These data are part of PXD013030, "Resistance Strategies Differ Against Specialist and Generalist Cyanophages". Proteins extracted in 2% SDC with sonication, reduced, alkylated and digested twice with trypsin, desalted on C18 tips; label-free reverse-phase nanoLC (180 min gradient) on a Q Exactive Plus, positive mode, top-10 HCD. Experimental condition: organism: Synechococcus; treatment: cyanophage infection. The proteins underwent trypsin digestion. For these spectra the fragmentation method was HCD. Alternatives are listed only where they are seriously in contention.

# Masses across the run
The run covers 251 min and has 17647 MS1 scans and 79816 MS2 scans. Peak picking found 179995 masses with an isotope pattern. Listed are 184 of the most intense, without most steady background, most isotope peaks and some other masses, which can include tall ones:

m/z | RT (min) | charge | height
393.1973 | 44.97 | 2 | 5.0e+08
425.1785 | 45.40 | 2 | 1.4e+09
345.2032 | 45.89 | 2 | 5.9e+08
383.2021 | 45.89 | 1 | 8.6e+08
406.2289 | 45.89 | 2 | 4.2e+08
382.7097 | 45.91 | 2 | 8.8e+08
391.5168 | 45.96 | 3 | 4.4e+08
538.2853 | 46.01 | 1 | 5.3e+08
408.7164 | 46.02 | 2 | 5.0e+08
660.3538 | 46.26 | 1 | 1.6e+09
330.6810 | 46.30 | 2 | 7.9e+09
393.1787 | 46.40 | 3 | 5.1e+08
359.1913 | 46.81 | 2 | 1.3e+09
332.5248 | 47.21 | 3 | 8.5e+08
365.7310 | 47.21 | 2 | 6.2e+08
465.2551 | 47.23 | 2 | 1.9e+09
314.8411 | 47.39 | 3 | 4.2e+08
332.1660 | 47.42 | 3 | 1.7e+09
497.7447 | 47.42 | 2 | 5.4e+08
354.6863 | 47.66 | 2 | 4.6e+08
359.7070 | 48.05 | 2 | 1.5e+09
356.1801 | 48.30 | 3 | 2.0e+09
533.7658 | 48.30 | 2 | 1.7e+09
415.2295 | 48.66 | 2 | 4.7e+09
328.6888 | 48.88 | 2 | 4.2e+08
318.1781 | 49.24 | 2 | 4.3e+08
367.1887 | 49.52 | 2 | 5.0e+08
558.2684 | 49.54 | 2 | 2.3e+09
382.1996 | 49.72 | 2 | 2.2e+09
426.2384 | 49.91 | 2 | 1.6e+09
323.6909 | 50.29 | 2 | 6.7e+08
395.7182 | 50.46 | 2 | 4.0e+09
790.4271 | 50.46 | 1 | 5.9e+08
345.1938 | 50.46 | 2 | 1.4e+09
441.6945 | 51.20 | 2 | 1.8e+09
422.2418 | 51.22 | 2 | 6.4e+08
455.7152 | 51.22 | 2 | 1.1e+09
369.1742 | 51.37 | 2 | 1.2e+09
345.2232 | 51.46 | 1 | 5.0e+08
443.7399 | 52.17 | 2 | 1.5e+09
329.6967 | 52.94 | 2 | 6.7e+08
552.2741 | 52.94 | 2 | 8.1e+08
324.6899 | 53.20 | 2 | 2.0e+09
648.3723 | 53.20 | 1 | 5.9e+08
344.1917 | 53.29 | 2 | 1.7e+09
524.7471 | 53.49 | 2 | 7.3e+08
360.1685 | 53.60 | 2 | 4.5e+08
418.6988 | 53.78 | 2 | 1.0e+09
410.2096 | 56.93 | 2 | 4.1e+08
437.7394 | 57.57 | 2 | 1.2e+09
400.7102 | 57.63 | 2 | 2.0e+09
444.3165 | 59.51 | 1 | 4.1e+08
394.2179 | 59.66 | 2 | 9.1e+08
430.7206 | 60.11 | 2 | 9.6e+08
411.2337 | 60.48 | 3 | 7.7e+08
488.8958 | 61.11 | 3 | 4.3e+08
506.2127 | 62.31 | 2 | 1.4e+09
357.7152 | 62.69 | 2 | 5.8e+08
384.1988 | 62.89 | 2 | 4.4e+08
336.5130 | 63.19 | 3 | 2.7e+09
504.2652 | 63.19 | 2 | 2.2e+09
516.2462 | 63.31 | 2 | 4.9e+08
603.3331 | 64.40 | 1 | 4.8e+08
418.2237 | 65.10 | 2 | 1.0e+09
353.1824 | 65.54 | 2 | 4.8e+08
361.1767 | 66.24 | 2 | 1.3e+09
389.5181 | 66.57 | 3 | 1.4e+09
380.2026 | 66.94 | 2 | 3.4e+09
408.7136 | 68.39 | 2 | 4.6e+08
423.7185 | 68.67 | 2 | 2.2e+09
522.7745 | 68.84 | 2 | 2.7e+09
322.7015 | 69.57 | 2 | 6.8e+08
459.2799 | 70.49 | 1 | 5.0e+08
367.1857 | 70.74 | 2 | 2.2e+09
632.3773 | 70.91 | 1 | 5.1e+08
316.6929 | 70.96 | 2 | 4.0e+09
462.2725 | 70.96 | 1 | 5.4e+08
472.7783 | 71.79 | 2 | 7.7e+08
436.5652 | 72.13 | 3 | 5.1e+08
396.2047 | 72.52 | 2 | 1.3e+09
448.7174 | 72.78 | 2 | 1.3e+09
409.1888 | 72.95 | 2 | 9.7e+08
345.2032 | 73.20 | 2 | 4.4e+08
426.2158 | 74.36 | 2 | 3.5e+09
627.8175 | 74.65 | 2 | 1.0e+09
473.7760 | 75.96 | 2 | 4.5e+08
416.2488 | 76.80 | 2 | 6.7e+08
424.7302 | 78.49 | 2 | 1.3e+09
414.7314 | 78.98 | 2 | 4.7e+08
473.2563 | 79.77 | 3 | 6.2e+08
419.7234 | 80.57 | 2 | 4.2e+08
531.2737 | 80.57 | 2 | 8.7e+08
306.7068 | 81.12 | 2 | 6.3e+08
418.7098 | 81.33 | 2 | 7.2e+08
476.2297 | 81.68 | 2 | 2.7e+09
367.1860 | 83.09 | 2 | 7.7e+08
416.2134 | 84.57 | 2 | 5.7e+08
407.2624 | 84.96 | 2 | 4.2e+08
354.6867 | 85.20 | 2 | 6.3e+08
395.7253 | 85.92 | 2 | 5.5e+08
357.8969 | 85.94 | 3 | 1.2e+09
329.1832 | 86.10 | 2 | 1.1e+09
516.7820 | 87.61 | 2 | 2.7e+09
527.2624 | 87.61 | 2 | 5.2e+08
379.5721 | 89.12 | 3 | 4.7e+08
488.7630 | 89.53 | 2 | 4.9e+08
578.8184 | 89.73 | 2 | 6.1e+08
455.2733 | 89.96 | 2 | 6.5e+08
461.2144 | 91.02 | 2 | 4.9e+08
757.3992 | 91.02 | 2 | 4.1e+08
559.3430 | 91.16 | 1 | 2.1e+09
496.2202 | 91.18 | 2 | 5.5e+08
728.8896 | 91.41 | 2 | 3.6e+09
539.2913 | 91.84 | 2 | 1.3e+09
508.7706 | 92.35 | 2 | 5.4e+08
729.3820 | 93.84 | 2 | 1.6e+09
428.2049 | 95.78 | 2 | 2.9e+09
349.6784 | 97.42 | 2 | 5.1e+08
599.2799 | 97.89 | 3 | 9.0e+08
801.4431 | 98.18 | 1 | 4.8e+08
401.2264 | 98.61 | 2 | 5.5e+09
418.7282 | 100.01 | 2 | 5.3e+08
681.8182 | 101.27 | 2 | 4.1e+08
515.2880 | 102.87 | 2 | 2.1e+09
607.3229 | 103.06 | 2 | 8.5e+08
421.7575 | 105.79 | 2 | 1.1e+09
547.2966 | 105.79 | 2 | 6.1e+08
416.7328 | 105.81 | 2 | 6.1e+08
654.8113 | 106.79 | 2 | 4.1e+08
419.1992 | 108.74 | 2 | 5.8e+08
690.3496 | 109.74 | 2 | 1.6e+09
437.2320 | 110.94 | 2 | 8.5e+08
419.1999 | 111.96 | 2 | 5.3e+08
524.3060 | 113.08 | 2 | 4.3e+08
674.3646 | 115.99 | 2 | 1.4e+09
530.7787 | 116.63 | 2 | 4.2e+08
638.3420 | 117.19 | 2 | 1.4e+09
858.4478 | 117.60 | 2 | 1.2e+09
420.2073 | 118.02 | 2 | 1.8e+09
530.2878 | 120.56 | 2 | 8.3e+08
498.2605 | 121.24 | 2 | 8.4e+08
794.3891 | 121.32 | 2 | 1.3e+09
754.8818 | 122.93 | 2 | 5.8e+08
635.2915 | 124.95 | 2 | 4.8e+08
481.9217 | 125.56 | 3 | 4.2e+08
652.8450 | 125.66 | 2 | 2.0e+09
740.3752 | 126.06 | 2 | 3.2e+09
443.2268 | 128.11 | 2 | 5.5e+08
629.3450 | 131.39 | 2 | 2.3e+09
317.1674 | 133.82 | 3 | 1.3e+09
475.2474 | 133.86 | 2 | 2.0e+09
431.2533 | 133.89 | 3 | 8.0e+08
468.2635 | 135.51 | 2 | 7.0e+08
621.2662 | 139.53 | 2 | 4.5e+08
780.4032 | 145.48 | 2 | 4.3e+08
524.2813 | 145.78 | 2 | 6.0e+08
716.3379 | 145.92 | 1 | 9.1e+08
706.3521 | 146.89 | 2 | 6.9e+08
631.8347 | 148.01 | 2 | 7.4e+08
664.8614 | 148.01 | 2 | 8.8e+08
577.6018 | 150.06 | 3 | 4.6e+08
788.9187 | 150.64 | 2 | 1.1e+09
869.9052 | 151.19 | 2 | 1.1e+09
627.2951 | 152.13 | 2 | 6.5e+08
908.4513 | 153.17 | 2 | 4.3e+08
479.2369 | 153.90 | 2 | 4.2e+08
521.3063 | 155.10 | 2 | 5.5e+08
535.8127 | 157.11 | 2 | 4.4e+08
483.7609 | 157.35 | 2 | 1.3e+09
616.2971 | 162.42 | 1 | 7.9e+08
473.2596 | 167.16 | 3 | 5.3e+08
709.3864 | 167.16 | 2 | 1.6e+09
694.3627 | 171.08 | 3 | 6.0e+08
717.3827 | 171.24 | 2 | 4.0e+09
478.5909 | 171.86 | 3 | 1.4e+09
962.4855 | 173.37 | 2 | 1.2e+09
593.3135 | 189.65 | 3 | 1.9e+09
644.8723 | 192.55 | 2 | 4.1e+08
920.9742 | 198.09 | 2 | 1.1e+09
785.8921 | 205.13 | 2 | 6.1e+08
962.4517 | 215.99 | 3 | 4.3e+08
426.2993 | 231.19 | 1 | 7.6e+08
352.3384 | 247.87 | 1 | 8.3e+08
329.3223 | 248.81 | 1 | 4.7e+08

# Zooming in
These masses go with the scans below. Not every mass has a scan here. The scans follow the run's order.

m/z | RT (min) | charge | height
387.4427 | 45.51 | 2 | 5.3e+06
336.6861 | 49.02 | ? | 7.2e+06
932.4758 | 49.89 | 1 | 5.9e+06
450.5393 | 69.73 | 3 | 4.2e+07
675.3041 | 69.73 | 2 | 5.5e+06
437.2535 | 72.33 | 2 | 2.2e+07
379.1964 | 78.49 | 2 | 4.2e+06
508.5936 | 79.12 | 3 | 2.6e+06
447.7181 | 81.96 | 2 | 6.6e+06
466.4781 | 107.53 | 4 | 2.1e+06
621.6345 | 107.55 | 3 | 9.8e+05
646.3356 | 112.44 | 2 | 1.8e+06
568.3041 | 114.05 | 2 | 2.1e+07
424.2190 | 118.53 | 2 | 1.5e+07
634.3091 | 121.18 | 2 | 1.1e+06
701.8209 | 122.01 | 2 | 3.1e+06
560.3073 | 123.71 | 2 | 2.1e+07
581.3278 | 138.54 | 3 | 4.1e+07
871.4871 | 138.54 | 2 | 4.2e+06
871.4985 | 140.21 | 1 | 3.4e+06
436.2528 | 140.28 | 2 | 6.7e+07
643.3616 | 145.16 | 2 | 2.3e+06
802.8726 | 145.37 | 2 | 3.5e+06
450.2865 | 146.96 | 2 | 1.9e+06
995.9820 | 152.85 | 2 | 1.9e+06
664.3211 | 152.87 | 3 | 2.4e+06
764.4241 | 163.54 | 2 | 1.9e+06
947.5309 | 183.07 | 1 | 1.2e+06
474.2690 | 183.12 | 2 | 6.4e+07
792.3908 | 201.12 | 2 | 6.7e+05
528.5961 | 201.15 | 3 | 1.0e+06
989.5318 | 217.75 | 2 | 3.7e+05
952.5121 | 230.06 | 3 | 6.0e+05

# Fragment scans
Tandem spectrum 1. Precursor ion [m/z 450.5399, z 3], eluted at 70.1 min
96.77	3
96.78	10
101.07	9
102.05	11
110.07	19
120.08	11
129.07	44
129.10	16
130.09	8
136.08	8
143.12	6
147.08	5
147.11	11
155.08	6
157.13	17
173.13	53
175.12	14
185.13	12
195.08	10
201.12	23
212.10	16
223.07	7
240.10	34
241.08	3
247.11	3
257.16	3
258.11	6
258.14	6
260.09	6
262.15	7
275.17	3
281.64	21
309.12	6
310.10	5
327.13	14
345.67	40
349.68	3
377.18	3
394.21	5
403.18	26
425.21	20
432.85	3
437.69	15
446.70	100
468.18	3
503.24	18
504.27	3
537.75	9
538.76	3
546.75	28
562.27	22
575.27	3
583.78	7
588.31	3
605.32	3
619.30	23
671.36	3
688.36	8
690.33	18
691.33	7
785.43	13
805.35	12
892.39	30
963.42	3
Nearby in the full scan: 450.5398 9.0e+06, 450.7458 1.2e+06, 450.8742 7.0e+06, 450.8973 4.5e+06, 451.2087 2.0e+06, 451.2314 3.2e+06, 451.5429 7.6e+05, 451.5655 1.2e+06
Explained peaks: Q immonium at 101.07; a1 at 102.05; H immonium at 110.07; int. GA at 129.07; Y immonium at 136.08; int. SL-CO at 173.13; y1 at 175.12; int. SL at 201.12; b2-H2O at 240.10; b2-NH3 at 241.08; b2 at 258.11; int. SDG at 260.09; y2 at 262.15; y4^2+ at 281.64; b3-H2O at 327.13; y6^2+ at 345.67; y7^2+ at 403.18; y3 at 425.21; y8-H2O^2+ at 437.69; y8^2+ at 446.70; y9^2+ at 503.24; y10-H2O^2+ at 537.75; y10^2+ at 546.75; y4 at 562.27; y6 at 690.33; y7 at 805.35; y8 at 892.39
Best candidate: EQSLSDGAHYSR - secure, 99%

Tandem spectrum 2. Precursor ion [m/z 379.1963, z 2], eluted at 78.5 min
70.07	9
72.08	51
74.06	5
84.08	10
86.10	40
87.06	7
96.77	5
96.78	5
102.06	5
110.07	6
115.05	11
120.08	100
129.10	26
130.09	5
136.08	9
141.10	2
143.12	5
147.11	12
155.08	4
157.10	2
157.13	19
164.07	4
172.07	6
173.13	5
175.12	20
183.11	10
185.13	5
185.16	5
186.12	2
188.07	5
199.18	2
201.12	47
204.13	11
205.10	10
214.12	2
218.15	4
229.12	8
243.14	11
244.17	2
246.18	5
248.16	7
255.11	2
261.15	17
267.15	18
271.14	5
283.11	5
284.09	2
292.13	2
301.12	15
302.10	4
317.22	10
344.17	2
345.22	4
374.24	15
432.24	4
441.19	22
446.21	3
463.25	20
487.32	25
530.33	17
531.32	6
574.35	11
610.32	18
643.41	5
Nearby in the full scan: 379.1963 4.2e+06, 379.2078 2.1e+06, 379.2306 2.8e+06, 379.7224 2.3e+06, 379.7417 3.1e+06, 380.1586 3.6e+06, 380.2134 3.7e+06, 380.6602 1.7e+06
Explained peaks: none made
Best candidate: unassigned
Some peaks fit a peptide that may have been co-isolated: GGGVILGGK, 2+, precursor 379.23. Ions: b2 at 115.05; y1 at 147.11; b3 at 172.07; y2 at 204.13; y3 at 261.15; b4 at 271.14; y4 at 374.24; y5 at 487.32; y7 at 643.41

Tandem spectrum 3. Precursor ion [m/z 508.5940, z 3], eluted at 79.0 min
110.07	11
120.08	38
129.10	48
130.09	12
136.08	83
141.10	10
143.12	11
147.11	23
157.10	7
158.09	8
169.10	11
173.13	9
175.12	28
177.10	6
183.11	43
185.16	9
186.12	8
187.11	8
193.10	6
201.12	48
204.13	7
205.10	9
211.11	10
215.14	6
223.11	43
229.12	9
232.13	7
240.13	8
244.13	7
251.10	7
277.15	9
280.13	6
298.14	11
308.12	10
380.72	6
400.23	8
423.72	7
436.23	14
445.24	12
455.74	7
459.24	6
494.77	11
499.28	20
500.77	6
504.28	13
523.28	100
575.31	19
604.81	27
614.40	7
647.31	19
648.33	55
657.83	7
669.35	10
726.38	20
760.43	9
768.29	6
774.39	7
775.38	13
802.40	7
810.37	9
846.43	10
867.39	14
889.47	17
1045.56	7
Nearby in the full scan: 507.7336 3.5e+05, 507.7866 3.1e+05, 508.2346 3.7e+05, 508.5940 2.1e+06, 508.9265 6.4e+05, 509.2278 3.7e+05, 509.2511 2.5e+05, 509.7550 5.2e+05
Explained peaks: y1-H2O at 129.10; y1-NH3 at 130.09; Y immonium at 136.08; y1 at 147.11; int. GV at 157.10; int. VS-H2O at 169.10; int. VS at 187.11; a2 at 201.12; b2-H2O at 211.11; int. SY-CO at 223.11; b2 at 229.12; y5-NH3^2+ at 244.13; int. SY at 251.10; b3-H2O at 298.14; int. SYG at 308.12; y7^2+ at 380.72; y8-H2O^2+ at 436.23; y8^2+ at 445.24; y9^2+ at 494.77; y5 at 504.28; y10^2+ at 523.28; y6 at 575.31; y11^2+ at 604.81; y12^2+ at 648.33; y7 at 760.43; y8 at 889.47; y10 at 1045.56
Best candidate: EVSYGVEK[+57.0215]AGSNVK - probable, 90%

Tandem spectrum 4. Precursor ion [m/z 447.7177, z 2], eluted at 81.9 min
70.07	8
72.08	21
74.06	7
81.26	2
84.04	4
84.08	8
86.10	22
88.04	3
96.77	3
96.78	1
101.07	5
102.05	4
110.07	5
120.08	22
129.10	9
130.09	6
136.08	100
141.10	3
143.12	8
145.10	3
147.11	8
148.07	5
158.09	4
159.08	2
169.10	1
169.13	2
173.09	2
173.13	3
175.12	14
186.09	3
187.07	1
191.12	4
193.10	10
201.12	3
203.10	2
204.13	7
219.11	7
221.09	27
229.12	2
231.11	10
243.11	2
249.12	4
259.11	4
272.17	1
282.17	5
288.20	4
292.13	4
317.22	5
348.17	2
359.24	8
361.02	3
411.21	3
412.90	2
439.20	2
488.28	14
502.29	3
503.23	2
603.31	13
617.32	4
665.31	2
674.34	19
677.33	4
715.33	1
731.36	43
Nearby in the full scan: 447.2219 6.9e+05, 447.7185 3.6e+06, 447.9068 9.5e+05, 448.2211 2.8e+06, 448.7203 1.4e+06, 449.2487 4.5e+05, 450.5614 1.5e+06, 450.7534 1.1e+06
Explained peaks: E-H2O immonium at 84.04; L/I immonium at 86.10; D immonium at 88.04; E immonium at 102.05; Y immonium at 136.08; y1-NH3 at 158.09; int. AD-CO at 159.08; y1 at 175.12; int. AD at 187.07; a2 at 193.10; b2 at 221.09; y2 at 288.20; b3 at 292.13; y3 at 359.24; p-NH3^2+ at 439.20; y4 at 488.28; y5 at 603.31; y6 at 674.34; y7 at 731.36
Best candidate: YGADEALR - secure, 99%

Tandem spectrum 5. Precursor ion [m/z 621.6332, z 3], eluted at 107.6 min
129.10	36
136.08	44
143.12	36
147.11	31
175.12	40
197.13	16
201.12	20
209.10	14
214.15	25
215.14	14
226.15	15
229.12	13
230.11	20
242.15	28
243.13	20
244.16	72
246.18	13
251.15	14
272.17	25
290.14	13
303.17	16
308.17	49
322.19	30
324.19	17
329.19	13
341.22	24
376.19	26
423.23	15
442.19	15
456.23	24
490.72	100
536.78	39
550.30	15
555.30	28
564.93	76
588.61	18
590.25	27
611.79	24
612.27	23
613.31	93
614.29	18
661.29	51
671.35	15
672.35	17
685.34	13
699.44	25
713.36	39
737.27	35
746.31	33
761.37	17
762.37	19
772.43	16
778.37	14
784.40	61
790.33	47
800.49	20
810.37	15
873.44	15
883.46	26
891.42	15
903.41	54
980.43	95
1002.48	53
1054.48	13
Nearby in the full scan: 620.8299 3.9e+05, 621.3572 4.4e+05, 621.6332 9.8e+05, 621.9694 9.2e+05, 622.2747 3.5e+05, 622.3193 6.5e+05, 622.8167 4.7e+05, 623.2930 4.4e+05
Explained peaks: y1-H2O at 129.10; Y immonium at 136.08; a2 at 143.12; y1 at 147.11; y2-H2O at 226.15; y2 at 244.16; b3 at 308.17; int. AHL at 322.19; y8^2+ at 490.72; b5 at 550.30; y14^3+ at 564.93; y15^3+ at 588.61; b6 at 713.36; int. PHDEEE at 737.27; y6 at 746.31; y13^2+ at 778.37; b7 at 784.40; b14^2+ at 810.37; b8 at 883.46; y8 at 980.43
Best candidate: VAHLEYAVPHDEEEPK - secure, 99%
Likely interfering peptide: QLVLEAGQDDR, 2+, precursor 622.32. Ions: y1 at 175.12; b2 at 242.15; b3 at 341.22; y5 at 590.25; y6 at 661.29; y7 at 790.33; y8 at 903.41; y9 at 1002.48

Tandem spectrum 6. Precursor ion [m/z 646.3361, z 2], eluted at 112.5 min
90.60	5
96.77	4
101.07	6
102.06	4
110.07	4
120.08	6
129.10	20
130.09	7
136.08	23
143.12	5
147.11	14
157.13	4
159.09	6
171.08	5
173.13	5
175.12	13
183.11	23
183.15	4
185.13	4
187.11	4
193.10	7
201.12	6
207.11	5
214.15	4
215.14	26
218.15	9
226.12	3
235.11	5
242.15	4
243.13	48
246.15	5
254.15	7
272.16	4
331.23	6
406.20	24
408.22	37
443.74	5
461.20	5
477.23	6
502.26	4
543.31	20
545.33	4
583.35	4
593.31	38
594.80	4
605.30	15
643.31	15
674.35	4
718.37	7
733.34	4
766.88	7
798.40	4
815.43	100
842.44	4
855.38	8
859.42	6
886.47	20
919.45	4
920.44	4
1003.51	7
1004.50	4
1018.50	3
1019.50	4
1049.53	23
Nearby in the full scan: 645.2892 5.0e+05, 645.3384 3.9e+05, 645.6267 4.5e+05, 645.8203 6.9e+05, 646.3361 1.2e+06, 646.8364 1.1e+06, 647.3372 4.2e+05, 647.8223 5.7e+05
Explained peaks: Q immonium at 101.07; E immonium at 102.06; Y immonium at 136.08; y1 at 175.12; int. YA-CO at 207.11; a2 at 215.14; int. YA at 235.11; b2 at 243.13; b3 at 406.20; y7^2+ at 408.22; y8^2+ at 443.74; int. EYAP at 461.20; b4 at 477.23; y5 at 605.30; y6 at 718.37; y7-NH3 at 798.40; y7 at 815.43; y8 at 886.47; y9 at 1049.53
Best candidate: LEYAPITQNSR - secure, 99%

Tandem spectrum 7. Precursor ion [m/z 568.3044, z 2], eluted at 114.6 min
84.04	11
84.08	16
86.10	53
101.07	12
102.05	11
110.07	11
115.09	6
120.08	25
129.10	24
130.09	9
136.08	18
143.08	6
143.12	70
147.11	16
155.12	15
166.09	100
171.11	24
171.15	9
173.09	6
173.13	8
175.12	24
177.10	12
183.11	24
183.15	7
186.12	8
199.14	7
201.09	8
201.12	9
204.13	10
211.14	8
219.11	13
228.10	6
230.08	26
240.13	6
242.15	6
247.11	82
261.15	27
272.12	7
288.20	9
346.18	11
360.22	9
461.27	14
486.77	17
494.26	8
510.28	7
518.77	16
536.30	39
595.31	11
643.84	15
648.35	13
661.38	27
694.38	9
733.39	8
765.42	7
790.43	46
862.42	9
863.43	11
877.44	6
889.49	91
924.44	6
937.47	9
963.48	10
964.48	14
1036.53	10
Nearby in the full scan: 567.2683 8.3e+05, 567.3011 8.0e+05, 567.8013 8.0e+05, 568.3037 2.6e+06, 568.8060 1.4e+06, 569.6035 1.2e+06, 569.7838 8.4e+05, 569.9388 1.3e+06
Explained peaks: E-H2O immonium at 84.04; K-NH3 immonium at 84.08; L/I immonium at 86.10; E immonium at 102.05; y1-H2O at 129.10; y1-NH3 at 130.09; y1 at 147.11; b2-CH4SO at 183.11; y2-H2O at 186.12; y2 at 204.13; a2 at 219.11; b2 at 247.11; y3 at 261.15; b3 at 346.18; y4 at 360.22; y5 at 461.27; y10-CH4SO^2+ at 486.77; y10^2+ at 518.77; p-CH4SO^2+ at 536.30; y7 at 661.38; y8 at 790.43; y9 at 889.49; y10 at 1036.53
Best candidate: VM[+15.9949]VESITVGGK - secure, 99%

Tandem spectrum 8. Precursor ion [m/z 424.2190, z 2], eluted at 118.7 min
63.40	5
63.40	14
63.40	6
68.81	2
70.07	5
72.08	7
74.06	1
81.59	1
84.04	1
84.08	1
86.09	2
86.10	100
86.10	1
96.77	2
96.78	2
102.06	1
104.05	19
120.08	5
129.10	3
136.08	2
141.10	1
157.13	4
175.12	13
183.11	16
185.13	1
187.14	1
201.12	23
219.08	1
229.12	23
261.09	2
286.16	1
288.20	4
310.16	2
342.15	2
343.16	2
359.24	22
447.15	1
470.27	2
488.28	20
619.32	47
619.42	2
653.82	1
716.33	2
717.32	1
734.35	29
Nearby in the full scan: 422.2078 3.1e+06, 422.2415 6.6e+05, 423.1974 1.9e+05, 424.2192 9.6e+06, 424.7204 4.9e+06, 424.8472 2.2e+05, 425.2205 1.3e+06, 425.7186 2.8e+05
Explained peaks: E-H2O immonium at 84.04; L/I immonium at 86.10; E immonium at 102.06; M immonium at 104.05; int. AI-CO at 157.13; y1 at 175.12; int. AI at 185.13; a2 at 201.12; b2 at 229.12; int. ME at 261.09; y2 at 288.20; y5^2+ at 310.16; b3-H2O at 342.15; y3 at 359.24; int. DMEA at 447.15; y4-H2O at 470.27; y4 at 488.28; y5 at 619.32; y6-H2O at 716.33; y6-NH3 at 717.32; y6 at 734.35
Best candidate: LDMEAIR - secure, 99%

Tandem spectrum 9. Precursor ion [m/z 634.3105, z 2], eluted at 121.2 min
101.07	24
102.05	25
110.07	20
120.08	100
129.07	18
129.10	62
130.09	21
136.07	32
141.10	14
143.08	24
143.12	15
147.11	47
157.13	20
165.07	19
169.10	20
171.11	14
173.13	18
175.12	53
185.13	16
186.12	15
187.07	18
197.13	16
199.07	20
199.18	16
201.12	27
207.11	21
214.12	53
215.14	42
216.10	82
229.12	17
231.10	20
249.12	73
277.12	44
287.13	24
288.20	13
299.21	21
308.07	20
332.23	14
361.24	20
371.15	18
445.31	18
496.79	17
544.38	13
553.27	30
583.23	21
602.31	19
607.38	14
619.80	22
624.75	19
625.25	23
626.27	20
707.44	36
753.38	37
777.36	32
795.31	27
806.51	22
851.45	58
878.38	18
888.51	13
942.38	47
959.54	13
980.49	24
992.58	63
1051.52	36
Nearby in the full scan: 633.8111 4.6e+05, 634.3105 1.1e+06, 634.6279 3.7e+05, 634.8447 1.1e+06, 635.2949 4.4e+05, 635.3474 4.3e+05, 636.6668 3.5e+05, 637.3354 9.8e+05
Explained peaks: E immonium at 102.05; y1-H2O at 129.10; y1-NH3 at 130.09; y1 at 147.11; b2 at 308.07; y8 at 888.51; y9 at 959.54
Best candidate: M[+15.9949]C[+57.0215]AEAIVEISK as its M+1 isotope - outside chance, 35%

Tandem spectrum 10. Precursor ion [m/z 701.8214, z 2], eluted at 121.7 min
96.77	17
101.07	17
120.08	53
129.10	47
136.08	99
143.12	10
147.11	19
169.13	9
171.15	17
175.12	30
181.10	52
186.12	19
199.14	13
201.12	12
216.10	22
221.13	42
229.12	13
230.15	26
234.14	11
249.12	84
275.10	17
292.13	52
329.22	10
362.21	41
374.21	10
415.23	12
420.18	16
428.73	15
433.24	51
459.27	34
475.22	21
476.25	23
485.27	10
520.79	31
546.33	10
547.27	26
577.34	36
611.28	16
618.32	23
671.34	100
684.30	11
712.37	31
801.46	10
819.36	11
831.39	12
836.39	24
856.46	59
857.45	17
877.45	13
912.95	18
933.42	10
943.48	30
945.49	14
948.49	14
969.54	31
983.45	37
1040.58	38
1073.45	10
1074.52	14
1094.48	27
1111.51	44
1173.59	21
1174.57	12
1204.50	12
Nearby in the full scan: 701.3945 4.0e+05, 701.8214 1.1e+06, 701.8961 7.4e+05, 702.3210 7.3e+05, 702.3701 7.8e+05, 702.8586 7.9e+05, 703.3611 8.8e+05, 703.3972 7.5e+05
Explained peaks: Q immonium at 101.07; F immonium at 120.08; y1-H2O at 129.10; Y immonium at 136.08; y1 at 147.11; y2 at 234.14; b2-NH3 at 275.10; b2 at 292.13; b3 at 420.18; y5 at 476.25; y6 at 547.27; y11-H2O^2+ at 611.28; y7 at 618.32; y8-NH3 at 819.36; y8 at 836.39; y9 at 983.45; y10-NH3 at 1094.48; y10 at 1111.51
Best candidate: YQQFW[+31.9898]AAGNASK - probable, 90%

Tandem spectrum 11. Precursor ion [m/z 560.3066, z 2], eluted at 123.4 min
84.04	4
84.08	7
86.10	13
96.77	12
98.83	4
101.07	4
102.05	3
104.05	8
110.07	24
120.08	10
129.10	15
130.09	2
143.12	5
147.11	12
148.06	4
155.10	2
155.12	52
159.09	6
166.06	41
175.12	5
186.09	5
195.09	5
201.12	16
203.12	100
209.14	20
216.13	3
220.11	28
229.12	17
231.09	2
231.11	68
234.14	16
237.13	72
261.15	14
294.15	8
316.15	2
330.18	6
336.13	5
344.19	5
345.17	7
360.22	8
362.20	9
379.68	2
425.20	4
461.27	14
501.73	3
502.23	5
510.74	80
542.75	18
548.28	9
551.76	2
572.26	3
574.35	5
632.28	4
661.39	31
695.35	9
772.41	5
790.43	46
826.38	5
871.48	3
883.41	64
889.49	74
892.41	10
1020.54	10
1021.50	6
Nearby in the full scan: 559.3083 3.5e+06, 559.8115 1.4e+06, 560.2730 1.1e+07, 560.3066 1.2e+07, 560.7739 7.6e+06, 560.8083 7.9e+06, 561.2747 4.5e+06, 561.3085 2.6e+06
Relative to scan 7, the neutral mass is about 16.00 Da lighter. Recurring here: that scan's y1, y3, y4, y5, y7, y8 and y9. Moved by the same mass: scan 7's b2 to 231.11, b3 to 330.18, y10 to 1020.54.
Explained peaks: E-H2O immonium at 84.04; K-NH3 immonium at 84.08; L/I immonium at 86.10; E immonium at 102.05; M immonium at 104.05; y1-H2O at 129.10; y1-NH3 at 130.09; y1 at 147.11; a2 at 203.12; b2 at 231.11; y3 at 261.15; int. VES at 316.15; b3 at 330.18; y4 at 360.22; y5 at 461.27; y6 at 574.35; y7 at 661.39; y8-H2O at 772.41; y8 at 790.43; y9-H2O at 871.48; y9 at 889.49; y10 at 1020.54
Best candidate: VMVESITVGGK - secure, 99%
Likely interfering peptide: VHGMFWQSK, 2+, precursor 560.27. Ions: y2 at 234.14; b2 at 237.13; b3 at 294.15; y3 at 362.20; b4 at 425.20; y4 at 548.28; b5 at 572.26; y5 at 695.35; y7 at 883.41

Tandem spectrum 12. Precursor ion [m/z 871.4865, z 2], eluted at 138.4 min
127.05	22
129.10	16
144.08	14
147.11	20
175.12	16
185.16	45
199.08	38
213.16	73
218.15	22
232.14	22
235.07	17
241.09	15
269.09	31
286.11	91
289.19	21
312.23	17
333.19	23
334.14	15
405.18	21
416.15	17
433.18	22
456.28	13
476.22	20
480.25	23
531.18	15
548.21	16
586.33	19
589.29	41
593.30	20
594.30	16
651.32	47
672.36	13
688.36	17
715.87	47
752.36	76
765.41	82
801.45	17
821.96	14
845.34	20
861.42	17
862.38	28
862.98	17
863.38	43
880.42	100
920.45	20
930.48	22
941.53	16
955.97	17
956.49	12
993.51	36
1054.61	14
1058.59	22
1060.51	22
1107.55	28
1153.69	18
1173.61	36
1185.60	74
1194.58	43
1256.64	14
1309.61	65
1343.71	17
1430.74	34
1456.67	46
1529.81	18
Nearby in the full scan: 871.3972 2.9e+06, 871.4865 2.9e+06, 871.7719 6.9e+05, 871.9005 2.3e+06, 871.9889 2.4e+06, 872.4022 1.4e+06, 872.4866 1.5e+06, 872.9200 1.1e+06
Explained peaks: y1-H2O at 129.10; y1 at 147.11; a2 at 185.16; b2 at 213.16; y2 at 218.15; y3 at 289.19; b3 at 312.23; b5 at 456.28; y6 at 589.29; y13^2+ at 672.36; y7 at 688.36; y14^2+ at 715.87; y15^2+ at 765.41; y8 at 801.45; y16^2+ at 821.96; y9 at 930.48; b9 at 941.53; b10 at 1054.61; y10 at 1058.59; b11 at 1153.69; y11 at 1173.61; y13 at 1343.71; y14 at 1430.74; y15 at 1529.81
Best candidate: VIVSGIDKELVGNEAAK - secure, 99%

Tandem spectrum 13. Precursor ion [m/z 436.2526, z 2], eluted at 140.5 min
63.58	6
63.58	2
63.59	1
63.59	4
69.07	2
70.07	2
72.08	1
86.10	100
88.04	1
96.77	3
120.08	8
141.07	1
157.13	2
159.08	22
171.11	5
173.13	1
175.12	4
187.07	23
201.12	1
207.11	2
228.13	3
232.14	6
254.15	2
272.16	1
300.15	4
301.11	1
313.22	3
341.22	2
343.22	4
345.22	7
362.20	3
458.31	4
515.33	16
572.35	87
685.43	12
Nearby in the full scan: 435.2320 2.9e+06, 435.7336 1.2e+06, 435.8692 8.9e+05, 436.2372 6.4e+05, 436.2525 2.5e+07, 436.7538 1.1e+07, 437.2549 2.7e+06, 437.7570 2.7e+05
Explained peaks: L/I immonium at 86.10; a1 at 88.04; a2 at 159.08; int. IG at 171.11; y1 at 175.12; b2 at 187.07; int. IGG at 228.13; y2 at 232.14; a3 at 272.16; b3 at 300.15; int. IGGL at 341.22; y7^2+ at 343.22; y3 at 345.22; y4 at 458.31; y5 at 515.33; y6 at 572.35; y7 at 685.43
Best candidate: DAIGGLIGR - secure, 99%

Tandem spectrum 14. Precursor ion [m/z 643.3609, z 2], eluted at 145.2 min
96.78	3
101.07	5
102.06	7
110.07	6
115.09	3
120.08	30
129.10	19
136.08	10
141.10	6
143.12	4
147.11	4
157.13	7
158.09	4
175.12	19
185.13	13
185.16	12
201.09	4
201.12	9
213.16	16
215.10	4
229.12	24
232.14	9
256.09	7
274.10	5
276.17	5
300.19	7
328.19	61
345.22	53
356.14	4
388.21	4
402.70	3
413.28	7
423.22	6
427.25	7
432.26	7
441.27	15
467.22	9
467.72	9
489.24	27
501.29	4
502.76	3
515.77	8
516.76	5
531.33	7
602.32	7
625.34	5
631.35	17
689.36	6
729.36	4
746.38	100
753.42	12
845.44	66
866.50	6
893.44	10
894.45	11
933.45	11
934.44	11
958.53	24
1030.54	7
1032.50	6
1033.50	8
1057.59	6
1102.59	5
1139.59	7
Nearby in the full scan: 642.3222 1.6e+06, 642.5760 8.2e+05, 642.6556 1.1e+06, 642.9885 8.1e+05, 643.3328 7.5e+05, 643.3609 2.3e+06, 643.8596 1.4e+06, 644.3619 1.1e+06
Explained peaks: y1-NH3 at 158.09; y1 at 175.12; int. VL-CO at 185.16; a2 at 201.12; int. VL at 213.16; int. DV at 215.10; b2 at 229.12; y2 at 276.17; a3 at 300.19; b3 at 328.19; a4 at 413.28; y8^2+ at 423.22; int. DVLV at 427.25; b4 at 441.27; y6 at 631.35; y7-NH3 at 729.36; y7 at 746.38; y8 at 845.44; y9 at 958.53; y10 at 1057.59
Best candidate: LDVLVN[+0.9840]NAGITR - secure, 98%

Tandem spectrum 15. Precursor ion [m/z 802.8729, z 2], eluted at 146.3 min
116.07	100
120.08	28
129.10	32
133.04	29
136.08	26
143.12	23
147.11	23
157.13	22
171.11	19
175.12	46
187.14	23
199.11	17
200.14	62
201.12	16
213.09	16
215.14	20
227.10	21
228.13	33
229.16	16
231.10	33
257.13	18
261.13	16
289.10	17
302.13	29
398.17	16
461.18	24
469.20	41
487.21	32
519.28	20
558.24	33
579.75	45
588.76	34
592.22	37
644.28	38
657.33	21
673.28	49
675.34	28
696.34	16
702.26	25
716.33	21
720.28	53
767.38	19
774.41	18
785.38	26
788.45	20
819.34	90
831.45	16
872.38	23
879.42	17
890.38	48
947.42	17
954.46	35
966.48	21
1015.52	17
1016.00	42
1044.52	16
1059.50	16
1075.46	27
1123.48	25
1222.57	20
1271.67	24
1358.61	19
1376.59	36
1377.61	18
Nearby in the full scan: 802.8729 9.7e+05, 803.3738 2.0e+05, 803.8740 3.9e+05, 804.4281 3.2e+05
Explained peaks: y1 at 116.07; C(cam) immonium at 133.04; int. GAV at 228.13; y2 at 229.16; int. AGQ at 257.13; int. TEA at 302.13; b4 at 461.18; b5 at 592.22; b7-H2O at 702.26; b7 at 720.28; b8 at 819.34; b9-H2O at 872.38; b9 at 890.38; b11 at 1075.46; b14 at 1376.59
Best candidate: TAC[+57.0215]QMGAVAGQTEAIP - secure, 99%

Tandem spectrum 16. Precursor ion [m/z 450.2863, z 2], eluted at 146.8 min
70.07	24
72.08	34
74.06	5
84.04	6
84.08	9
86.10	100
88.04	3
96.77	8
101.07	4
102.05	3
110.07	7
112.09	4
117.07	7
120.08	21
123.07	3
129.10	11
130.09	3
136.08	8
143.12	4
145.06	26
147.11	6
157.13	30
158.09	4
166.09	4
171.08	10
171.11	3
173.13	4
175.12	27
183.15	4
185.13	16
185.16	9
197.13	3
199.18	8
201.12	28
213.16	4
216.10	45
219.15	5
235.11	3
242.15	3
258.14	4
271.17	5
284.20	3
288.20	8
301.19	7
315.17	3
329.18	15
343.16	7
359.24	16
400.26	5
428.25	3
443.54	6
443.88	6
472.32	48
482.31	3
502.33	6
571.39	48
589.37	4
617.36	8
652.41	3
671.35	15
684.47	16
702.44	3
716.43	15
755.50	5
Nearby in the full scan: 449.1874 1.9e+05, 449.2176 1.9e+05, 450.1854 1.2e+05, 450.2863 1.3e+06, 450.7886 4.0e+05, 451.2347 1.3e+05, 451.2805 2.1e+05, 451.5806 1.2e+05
Explained peaks: V immonium at 72.08; L/I immonium at 86.10; R-NH3 immonium at 112.09; a2 at 117.07; b2 at 145.06; int. AL-CO at 157.13; y1-NH3 at 158.09; y1 at 175.12; int. AL at 185.13; int. LV-CO at 185.16; int. LV at 213.16; b3 at 216.10; int. GAL at 242.15; y2-NH3 at 271.17; int. ALV at 284.20; y2 at 288.20; a4 at 301.19; b4 at 329.18; y3 at 359.24; a5 at 400.26; b5 at 428.25; y4 at 472.32; y5 at 571.39; y6 at 684.47
Best candidate: SGALVLAIR - secure, 99%

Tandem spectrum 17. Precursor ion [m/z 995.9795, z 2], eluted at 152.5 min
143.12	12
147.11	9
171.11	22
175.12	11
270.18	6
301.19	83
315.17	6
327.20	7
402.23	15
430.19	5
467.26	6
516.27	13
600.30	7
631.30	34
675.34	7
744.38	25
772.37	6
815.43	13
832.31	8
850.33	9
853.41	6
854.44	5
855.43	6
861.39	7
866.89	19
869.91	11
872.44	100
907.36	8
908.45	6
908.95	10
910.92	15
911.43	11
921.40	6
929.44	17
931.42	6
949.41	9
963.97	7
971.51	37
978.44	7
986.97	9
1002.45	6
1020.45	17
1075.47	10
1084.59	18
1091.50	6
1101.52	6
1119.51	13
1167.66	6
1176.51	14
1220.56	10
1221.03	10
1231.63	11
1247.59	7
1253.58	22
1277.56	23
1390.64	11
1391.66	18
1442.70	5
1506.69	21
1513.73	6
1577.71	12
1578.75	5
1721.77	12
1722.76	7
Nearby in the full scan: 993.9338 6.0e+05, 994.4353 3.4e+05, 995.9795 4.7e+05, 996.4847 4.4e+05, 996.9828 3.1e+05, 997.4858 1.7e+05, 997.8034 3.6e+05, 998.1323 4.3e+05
Explained peaks: a2 at 143.12; y1 at 147.11; b2 at 171.11; b3 at 270.18; y3 at 301.19; int. VGSA at 315.17; b4 at 327.20; y4 at 402.23; b6-H2O at 467.26; y5 at 516.27; b7 at 600.30; y6 at 631.30; y7 at 744.38; y8 at 815.43; y9-H2O at 854.44; y17^2+ at 861.39; y9 at 872.44; b9 at 907.36; y18^2+ at 910.92; y10 at 971.51; p-H2O^2+ at 986.97; b10 at 1020.45; y11 at 1084.59; b11 at 1119.51; y12 at 1231.63; y13 at 1391.66; y14 at 1506.69; y15-CH4SO at 1513.73; y15 at 1577.71; y17 at 1721.77
Best candidate: AVVGSADC[+57.0215]M[+15.9949]LVGAIDNTPGK - secure, 99%

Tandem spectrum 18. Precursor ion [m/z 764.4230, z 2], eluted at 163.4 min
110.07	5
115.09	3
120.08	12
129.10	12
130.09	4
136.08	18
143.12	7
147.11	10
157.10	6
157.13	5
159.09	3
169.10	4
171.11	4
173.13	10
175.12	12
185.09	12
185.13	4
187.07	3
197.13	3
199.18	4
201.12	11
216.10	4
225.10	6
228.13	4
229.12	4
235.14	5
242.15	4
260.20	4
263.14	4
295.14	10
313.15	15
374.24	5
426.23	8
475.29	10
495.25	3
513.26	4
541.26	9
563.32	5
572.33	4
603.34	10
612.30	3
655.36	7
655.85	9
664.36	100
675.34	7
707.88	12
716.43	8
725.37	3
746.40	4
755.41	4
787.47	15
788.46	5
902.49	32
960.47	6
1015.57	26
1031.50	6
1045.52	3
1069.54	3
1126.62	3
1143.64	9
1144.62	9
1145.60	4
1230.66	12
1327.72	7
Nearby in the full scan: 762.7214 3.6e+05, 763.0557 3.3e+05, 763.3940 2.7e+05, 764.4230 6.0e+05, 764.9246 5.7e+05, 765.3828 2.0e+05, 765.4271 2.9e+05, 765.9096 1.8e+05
Explained peaks: y1-H2O at 129.10; y1-NH3 at 130.09; y1 at 147.11; int. SP-CO at 157.10; int. AL-CO at 157.13; a2 at 173.13; int. SP at 185.09; int. AL at 185.13; int. DA at 187.07; b2 at 201.12; int. SQ at 216.10; int. NL at 228.13; int. LD at 229.12; int. QL at 242.15; y2 at 260.20; int. PSQ-H2O at 295.14; int. PSQ at 313.15; y3 at 374.24; int. PSQL at 426.23; y4 at 475.29; b5-H2O at 495.25; b5 at 513.26; int. PSQLD at 541.26; y10-H2O^2+ at 563.32; y10^2+ at 572.33; y5 at 603.34; int. PSQLDA at 612.30; y12-H2O^2+ at 655.36; y12-NH3^2+ at 655.85; y12^2+ at 664.36; y13^2+ at 707.88; y6 at 716.43; p-H2O^2+ at 755.41; y7 at 787.47; y8 at 902.49; y9 at 1015.57; y10-NH3 at 1126.62; y10 at 1143.64; y11 at 1230.66; y12 at 1327.72
Best candidate: LSPSQLDALQTNLK - secure, 99%

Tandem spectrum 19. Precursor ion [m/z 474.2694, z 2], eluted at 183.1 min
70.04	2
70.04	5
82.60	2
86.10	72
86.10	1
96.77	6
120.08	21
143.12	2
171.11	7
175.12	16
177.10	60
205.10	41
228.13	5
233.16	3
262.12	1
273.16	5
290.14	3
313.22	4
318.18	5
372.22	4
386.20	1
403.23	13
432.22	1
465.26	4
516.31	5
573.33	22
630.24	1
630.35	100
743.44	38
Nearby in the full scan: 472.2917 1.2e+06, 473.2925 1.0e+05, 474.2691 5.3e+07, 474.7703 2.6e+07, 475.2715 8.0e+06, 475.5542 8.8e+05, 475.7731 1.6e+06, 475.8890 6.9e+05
Explained peaks: L/I immonium at 86.10; F immonium at 120.08; int. LG-CO at 143.12; int. LG at 171.11; y1 at 175.12; a2 at 177.10; b2 at 205.10; int. LGG at 228.13; y2 at 290.14; b3 at 318.18; y7^2+ at 372.22; y3-NH3 at 386.20; y3 at 403.23; b5 at 432.22; p-H2O^2+ at 465.26; y4 at 516.31; y5 at 573.33; y6 at 630.35; y7 at 743.44
Best candidate: GFLGGILDR - secure, 99%

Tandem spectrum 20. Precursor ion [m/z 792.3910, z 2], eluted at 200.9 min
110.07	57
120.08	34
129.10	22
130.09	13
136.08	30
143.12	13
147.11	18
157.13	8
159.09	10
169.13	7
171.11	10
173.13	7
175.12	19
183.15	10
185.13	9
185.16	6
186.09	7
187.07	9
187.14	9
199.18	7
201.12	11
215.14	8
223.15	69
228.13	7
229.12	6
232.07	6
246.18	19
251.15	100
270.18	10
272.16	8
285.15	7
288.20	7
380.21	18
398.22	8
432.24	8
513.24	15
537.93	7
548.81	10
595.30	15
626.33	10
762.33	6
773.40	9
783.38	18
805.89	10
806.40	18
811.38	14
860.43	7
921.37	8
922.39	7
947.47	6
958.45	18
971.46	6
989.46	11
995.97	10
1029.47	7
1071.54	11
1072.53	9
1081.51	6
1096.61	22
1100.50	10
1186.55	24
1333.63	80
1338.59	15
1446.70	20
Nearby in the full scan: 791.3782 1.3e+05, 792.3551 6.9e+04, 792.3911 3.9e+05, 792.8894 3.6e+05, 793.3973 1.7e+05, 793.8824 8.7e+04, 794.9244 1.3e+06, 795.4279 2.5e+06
Explained peaks: H immonium at 110.07; F immonium at 120.08; y1-H2O at 129.10; y1-NH3 at 130.09; Y immonium at 136.08; y1 at 147.11; int. GE at 187.07; int. DL-CO at 201.12; a2 at 223.15; int. DL at 229.12; y2 at 246.18; b2 at 251.15; b3-H2O at 380.21; b3 at 398.22; y4 at 432.24; b4 at 513.24; y5 at 595.30; b5 at 626.33; b6 at 773.40; p-H2O^2+ at 783.38; y7 at 811.38; b7 at 860.43; y8 at 958.45; b8-H2O at 971.46; y9 at 1071.54; y10 at 1186.55; y11 at 1333.63; b11 at 1338.59; y12 at 1446.70
Best candidate: HLFDLFSEYGEVK - secure, 99%

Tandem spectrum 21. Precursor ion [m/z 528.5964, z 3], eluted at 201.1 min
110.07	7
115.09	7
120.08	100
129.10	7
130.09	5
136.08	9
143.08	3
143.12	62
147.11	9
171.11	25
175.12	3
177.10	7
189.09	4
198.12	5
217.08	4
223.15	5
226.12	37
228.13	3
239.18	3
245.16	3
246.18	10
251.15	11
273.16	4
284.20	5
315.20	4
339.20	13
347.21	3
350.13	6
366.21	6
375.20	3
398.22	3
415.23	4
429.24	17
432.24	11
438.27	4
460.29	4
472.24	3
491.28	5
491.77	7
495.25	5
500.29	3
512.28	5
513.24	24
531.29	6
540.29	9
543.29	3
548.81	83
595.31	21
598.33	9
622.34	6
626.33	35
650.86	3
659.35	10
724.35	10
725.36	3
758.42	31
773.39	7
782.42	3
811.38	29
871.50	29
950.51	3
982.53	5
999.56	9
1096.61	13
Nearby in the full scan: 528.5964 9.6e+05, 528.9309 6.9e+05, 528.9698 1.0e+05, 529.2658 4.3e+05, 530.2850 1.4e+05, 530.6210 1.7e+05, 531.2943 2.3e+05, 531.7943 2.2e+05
Same neutral mass as scan 20, in a different charge state and at about the same time. The peaks in common include scan 20's b4, b5, b6, y1, y2, y4, y5 and y7.
Explained peaks: H immonium at 110.07; F immonium at 120.08; y1-H2O at 129.10; y1-NH3 at 130.09; Y immonium at 136.08; y1 at 147.11; a2 at 223.15; y2 at 246.18; b2 at 251.15; int. EYG at 350.13; b3 at 398.22; y4 at 432.24; b4 at 513.24; y5 at 595.31; a5 at 598.33; b5 at 626.33; y6 at 724.35; b6 at 773.39; y7 at 811.38
Best candidate: HLFDLFSEYGEVK - secure, 99%

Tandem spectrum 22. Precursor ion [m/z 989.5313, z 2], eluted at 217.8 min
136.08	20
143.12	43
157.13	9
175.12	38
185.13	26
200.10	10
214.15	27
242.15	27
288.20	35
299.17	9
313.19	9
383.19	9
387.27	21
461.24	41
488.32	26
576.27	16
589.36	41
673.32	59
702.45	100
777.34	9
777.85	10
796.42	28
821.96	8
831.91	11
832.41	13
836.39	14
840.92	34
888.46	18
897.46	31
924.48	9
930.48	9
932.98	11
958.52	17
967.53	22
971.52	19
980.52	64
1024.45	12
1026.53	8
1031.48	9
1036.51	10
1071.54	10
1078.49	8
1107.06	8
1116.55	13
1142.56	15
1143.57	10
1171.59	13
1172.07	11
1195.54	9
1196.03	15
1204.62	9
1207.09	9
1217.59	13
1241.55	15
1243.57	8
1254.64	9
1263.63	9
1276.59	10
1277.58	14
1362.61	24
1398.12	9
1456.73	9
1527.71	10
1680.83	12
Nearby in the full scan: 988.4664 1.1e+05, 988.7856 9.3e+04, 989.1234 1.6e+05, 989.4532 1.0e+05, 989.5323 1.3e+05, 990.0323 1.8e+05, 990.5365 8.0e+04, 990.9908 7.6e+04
Explained peaks: a2 at 157.13; y1 at 175.12; b2 at 185.13; y2 at 288.20; y3 at 387.27; y4 at 488.32; y5 at 589.36; y6 at 702.45; y15-NH3^2+ at 832.41; y15^2+ at 840.92; y16-H2O^2+ at 888.46; y16^2+ at 897.46; y17-NH3^2+ at 924.48; y17^2+ at 932.98; p-H2O^2+ at 980.52
Best candidate: LALKTSFTGED[-18.0106]MLTTVLR - outside chance, 25%; else LALKTSFTGE[-18.0106]DMLTTVLR - outside chance, 20%; else LALKT[-18.0106]SFTGEDMLTTVLR - outside chance, 15%; else LALKTSFT[-18.0106]GEDMLTTVLR - outside chance, 15%
The doubt is over which residue is modified.

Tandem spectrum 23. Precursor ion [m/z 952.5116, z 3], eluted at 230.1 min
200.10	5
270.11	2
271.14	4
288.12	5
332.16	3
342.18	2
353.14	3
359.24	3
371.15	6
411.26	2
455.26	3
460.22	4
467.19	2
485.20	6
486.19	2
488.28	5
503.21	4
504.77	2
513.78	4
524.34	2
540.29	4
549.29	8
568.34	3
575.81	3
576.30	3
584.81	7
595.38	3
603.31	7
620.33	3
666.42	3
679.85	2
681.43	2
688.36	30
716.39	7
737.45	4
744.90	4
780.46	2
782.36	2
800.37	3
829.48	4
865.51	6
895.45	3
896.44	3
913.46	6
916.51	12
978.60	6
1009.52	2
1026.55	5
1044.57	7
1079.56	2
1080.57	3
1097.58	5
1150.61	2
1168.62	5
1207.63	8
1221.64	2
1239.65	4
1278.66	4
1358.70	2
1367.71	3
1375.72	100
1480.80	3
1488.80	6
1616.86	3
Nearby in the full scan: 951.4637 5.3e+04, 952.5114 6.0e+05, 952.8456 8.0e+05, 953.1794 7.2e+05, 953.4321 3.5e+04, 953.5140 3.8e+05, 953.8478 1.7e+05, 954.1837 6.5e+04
Explained peaks: int. AQ at 200.10; b3-H2O at 270.11; int. AAQ at 271.14; b3 at 288.12; int. PAY at 332.16; int. AAAQ at 342.18; y3 at 359.24; b4-H2O at 371.15; int. PSLI at 411.26; int. PAYQ at 460.22; b5-H2O at 485.20; y4 at 488.28; b5 at 503.21; y9-H2O^2+ at 513.78; int. PSLIL at 524.34; int. PSLILA at 595.38; y5 at 603.31; y12-NH3^2+ at 679.85; y12^2+ at 688.36; y6 at 716.39; y13^2+ at 744.90; b8-H2O at 782.36; b8 at 800.37; y7 at 829.48; b9-H2O at 895.45; b9-NH3 at 896.44; b9 at 913.46; y8 at 916.51; b10-NH3 at 1009.52; b10 at 1026.55; y9 at 1044.57; b11-H2O at 1079.56; b11-H2O isotope at 1080.57; b11 at 1097.58; b12-H2O at 1150.61; b12 at 1168.62; y10 at 1207.63; b13-H2O at 1221.64; b13 at 1239.65; y11 at 1278.66; y12-NH3 at 1358.70; b14 at 1367.71; y12 at 1375.72; b15 at 1480.80; y13 at 1488.80; y14 at 1616.86
Best candidate: DATTNPSLILAAAQIPAYQSLIDEALR - secure, 99%

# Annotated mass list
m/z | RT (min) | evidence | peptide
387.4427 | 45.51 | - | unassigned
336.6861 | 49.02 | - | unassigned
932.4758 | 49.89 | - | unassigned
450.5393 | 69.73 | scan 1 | EQSLSDGAHYSR
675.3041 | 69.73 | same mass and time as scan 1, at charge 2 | EQSLSDGAHYSR
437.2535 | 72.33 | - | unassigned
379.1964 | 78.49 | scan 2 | unassigned
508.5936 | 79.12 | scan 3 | EVSYGVEK[+57.0215]AGSNVK
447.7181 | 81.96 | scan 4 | YGADEALR
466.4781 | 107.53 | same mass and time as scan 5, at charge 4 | VAHLEYAVPHDEEEPK
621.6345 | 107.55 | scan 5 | VAHLEYAVPHDEEEPK
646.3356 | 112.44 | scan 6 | LEYAPITQNSR
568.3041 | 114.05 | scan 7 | VM[+15.9949]VESITVGGK
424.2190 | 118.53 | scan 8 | LDMEAIR
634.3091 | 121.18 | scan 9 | M[+15.9949]C[+57.0215]AEAIVEISK as its M+1 isotope (only a guess)
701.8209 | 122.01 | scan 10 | YQQFW[+31.9898]AAGNASK
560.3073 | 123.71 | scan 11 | VMVESITVGGK
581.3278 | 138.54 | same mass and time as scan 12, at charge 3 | VIVSGIDKELVGNEAAK
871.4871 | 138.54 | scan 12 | VIVSGIDKELVGNEAAK
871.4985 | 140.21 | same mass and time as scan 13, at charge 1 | DAIGGLIGR
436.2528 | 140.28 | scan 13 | DAIGGLIGR
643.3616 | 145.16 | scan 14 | LDVLVN[+0.9840]NAGITR
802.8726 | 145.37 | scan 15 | TAC[+57.0215]QMGAVAGQTEAIP
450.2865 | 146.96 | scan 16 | SGALVLAIR
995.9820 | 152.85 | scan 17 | AVVGSADC[+57.0215]M[+15.9949]LVGAIDNTPGK
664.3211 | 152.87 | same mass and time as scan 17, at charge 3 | AVVGSADC[+57.0215]M[+15.9949]LVGAIDNTPGK
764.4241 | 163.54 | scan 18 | LSPSQLDALQTNLK
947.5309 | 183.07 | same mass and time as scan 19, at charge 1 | GFLGGILDR
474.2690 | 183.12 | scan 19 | GFLGGILDR
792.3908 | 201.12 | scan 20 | HLFDLFSEYGEVK
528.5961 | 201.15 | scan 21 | HLFDLFSEYGEVK
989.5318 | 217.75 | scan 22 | LALKTSFTGED[-18.0106]MLTTVLR (only a guess)
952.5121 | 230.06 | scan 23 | DATTNPSLILAAAQIPAYQSLIDEALR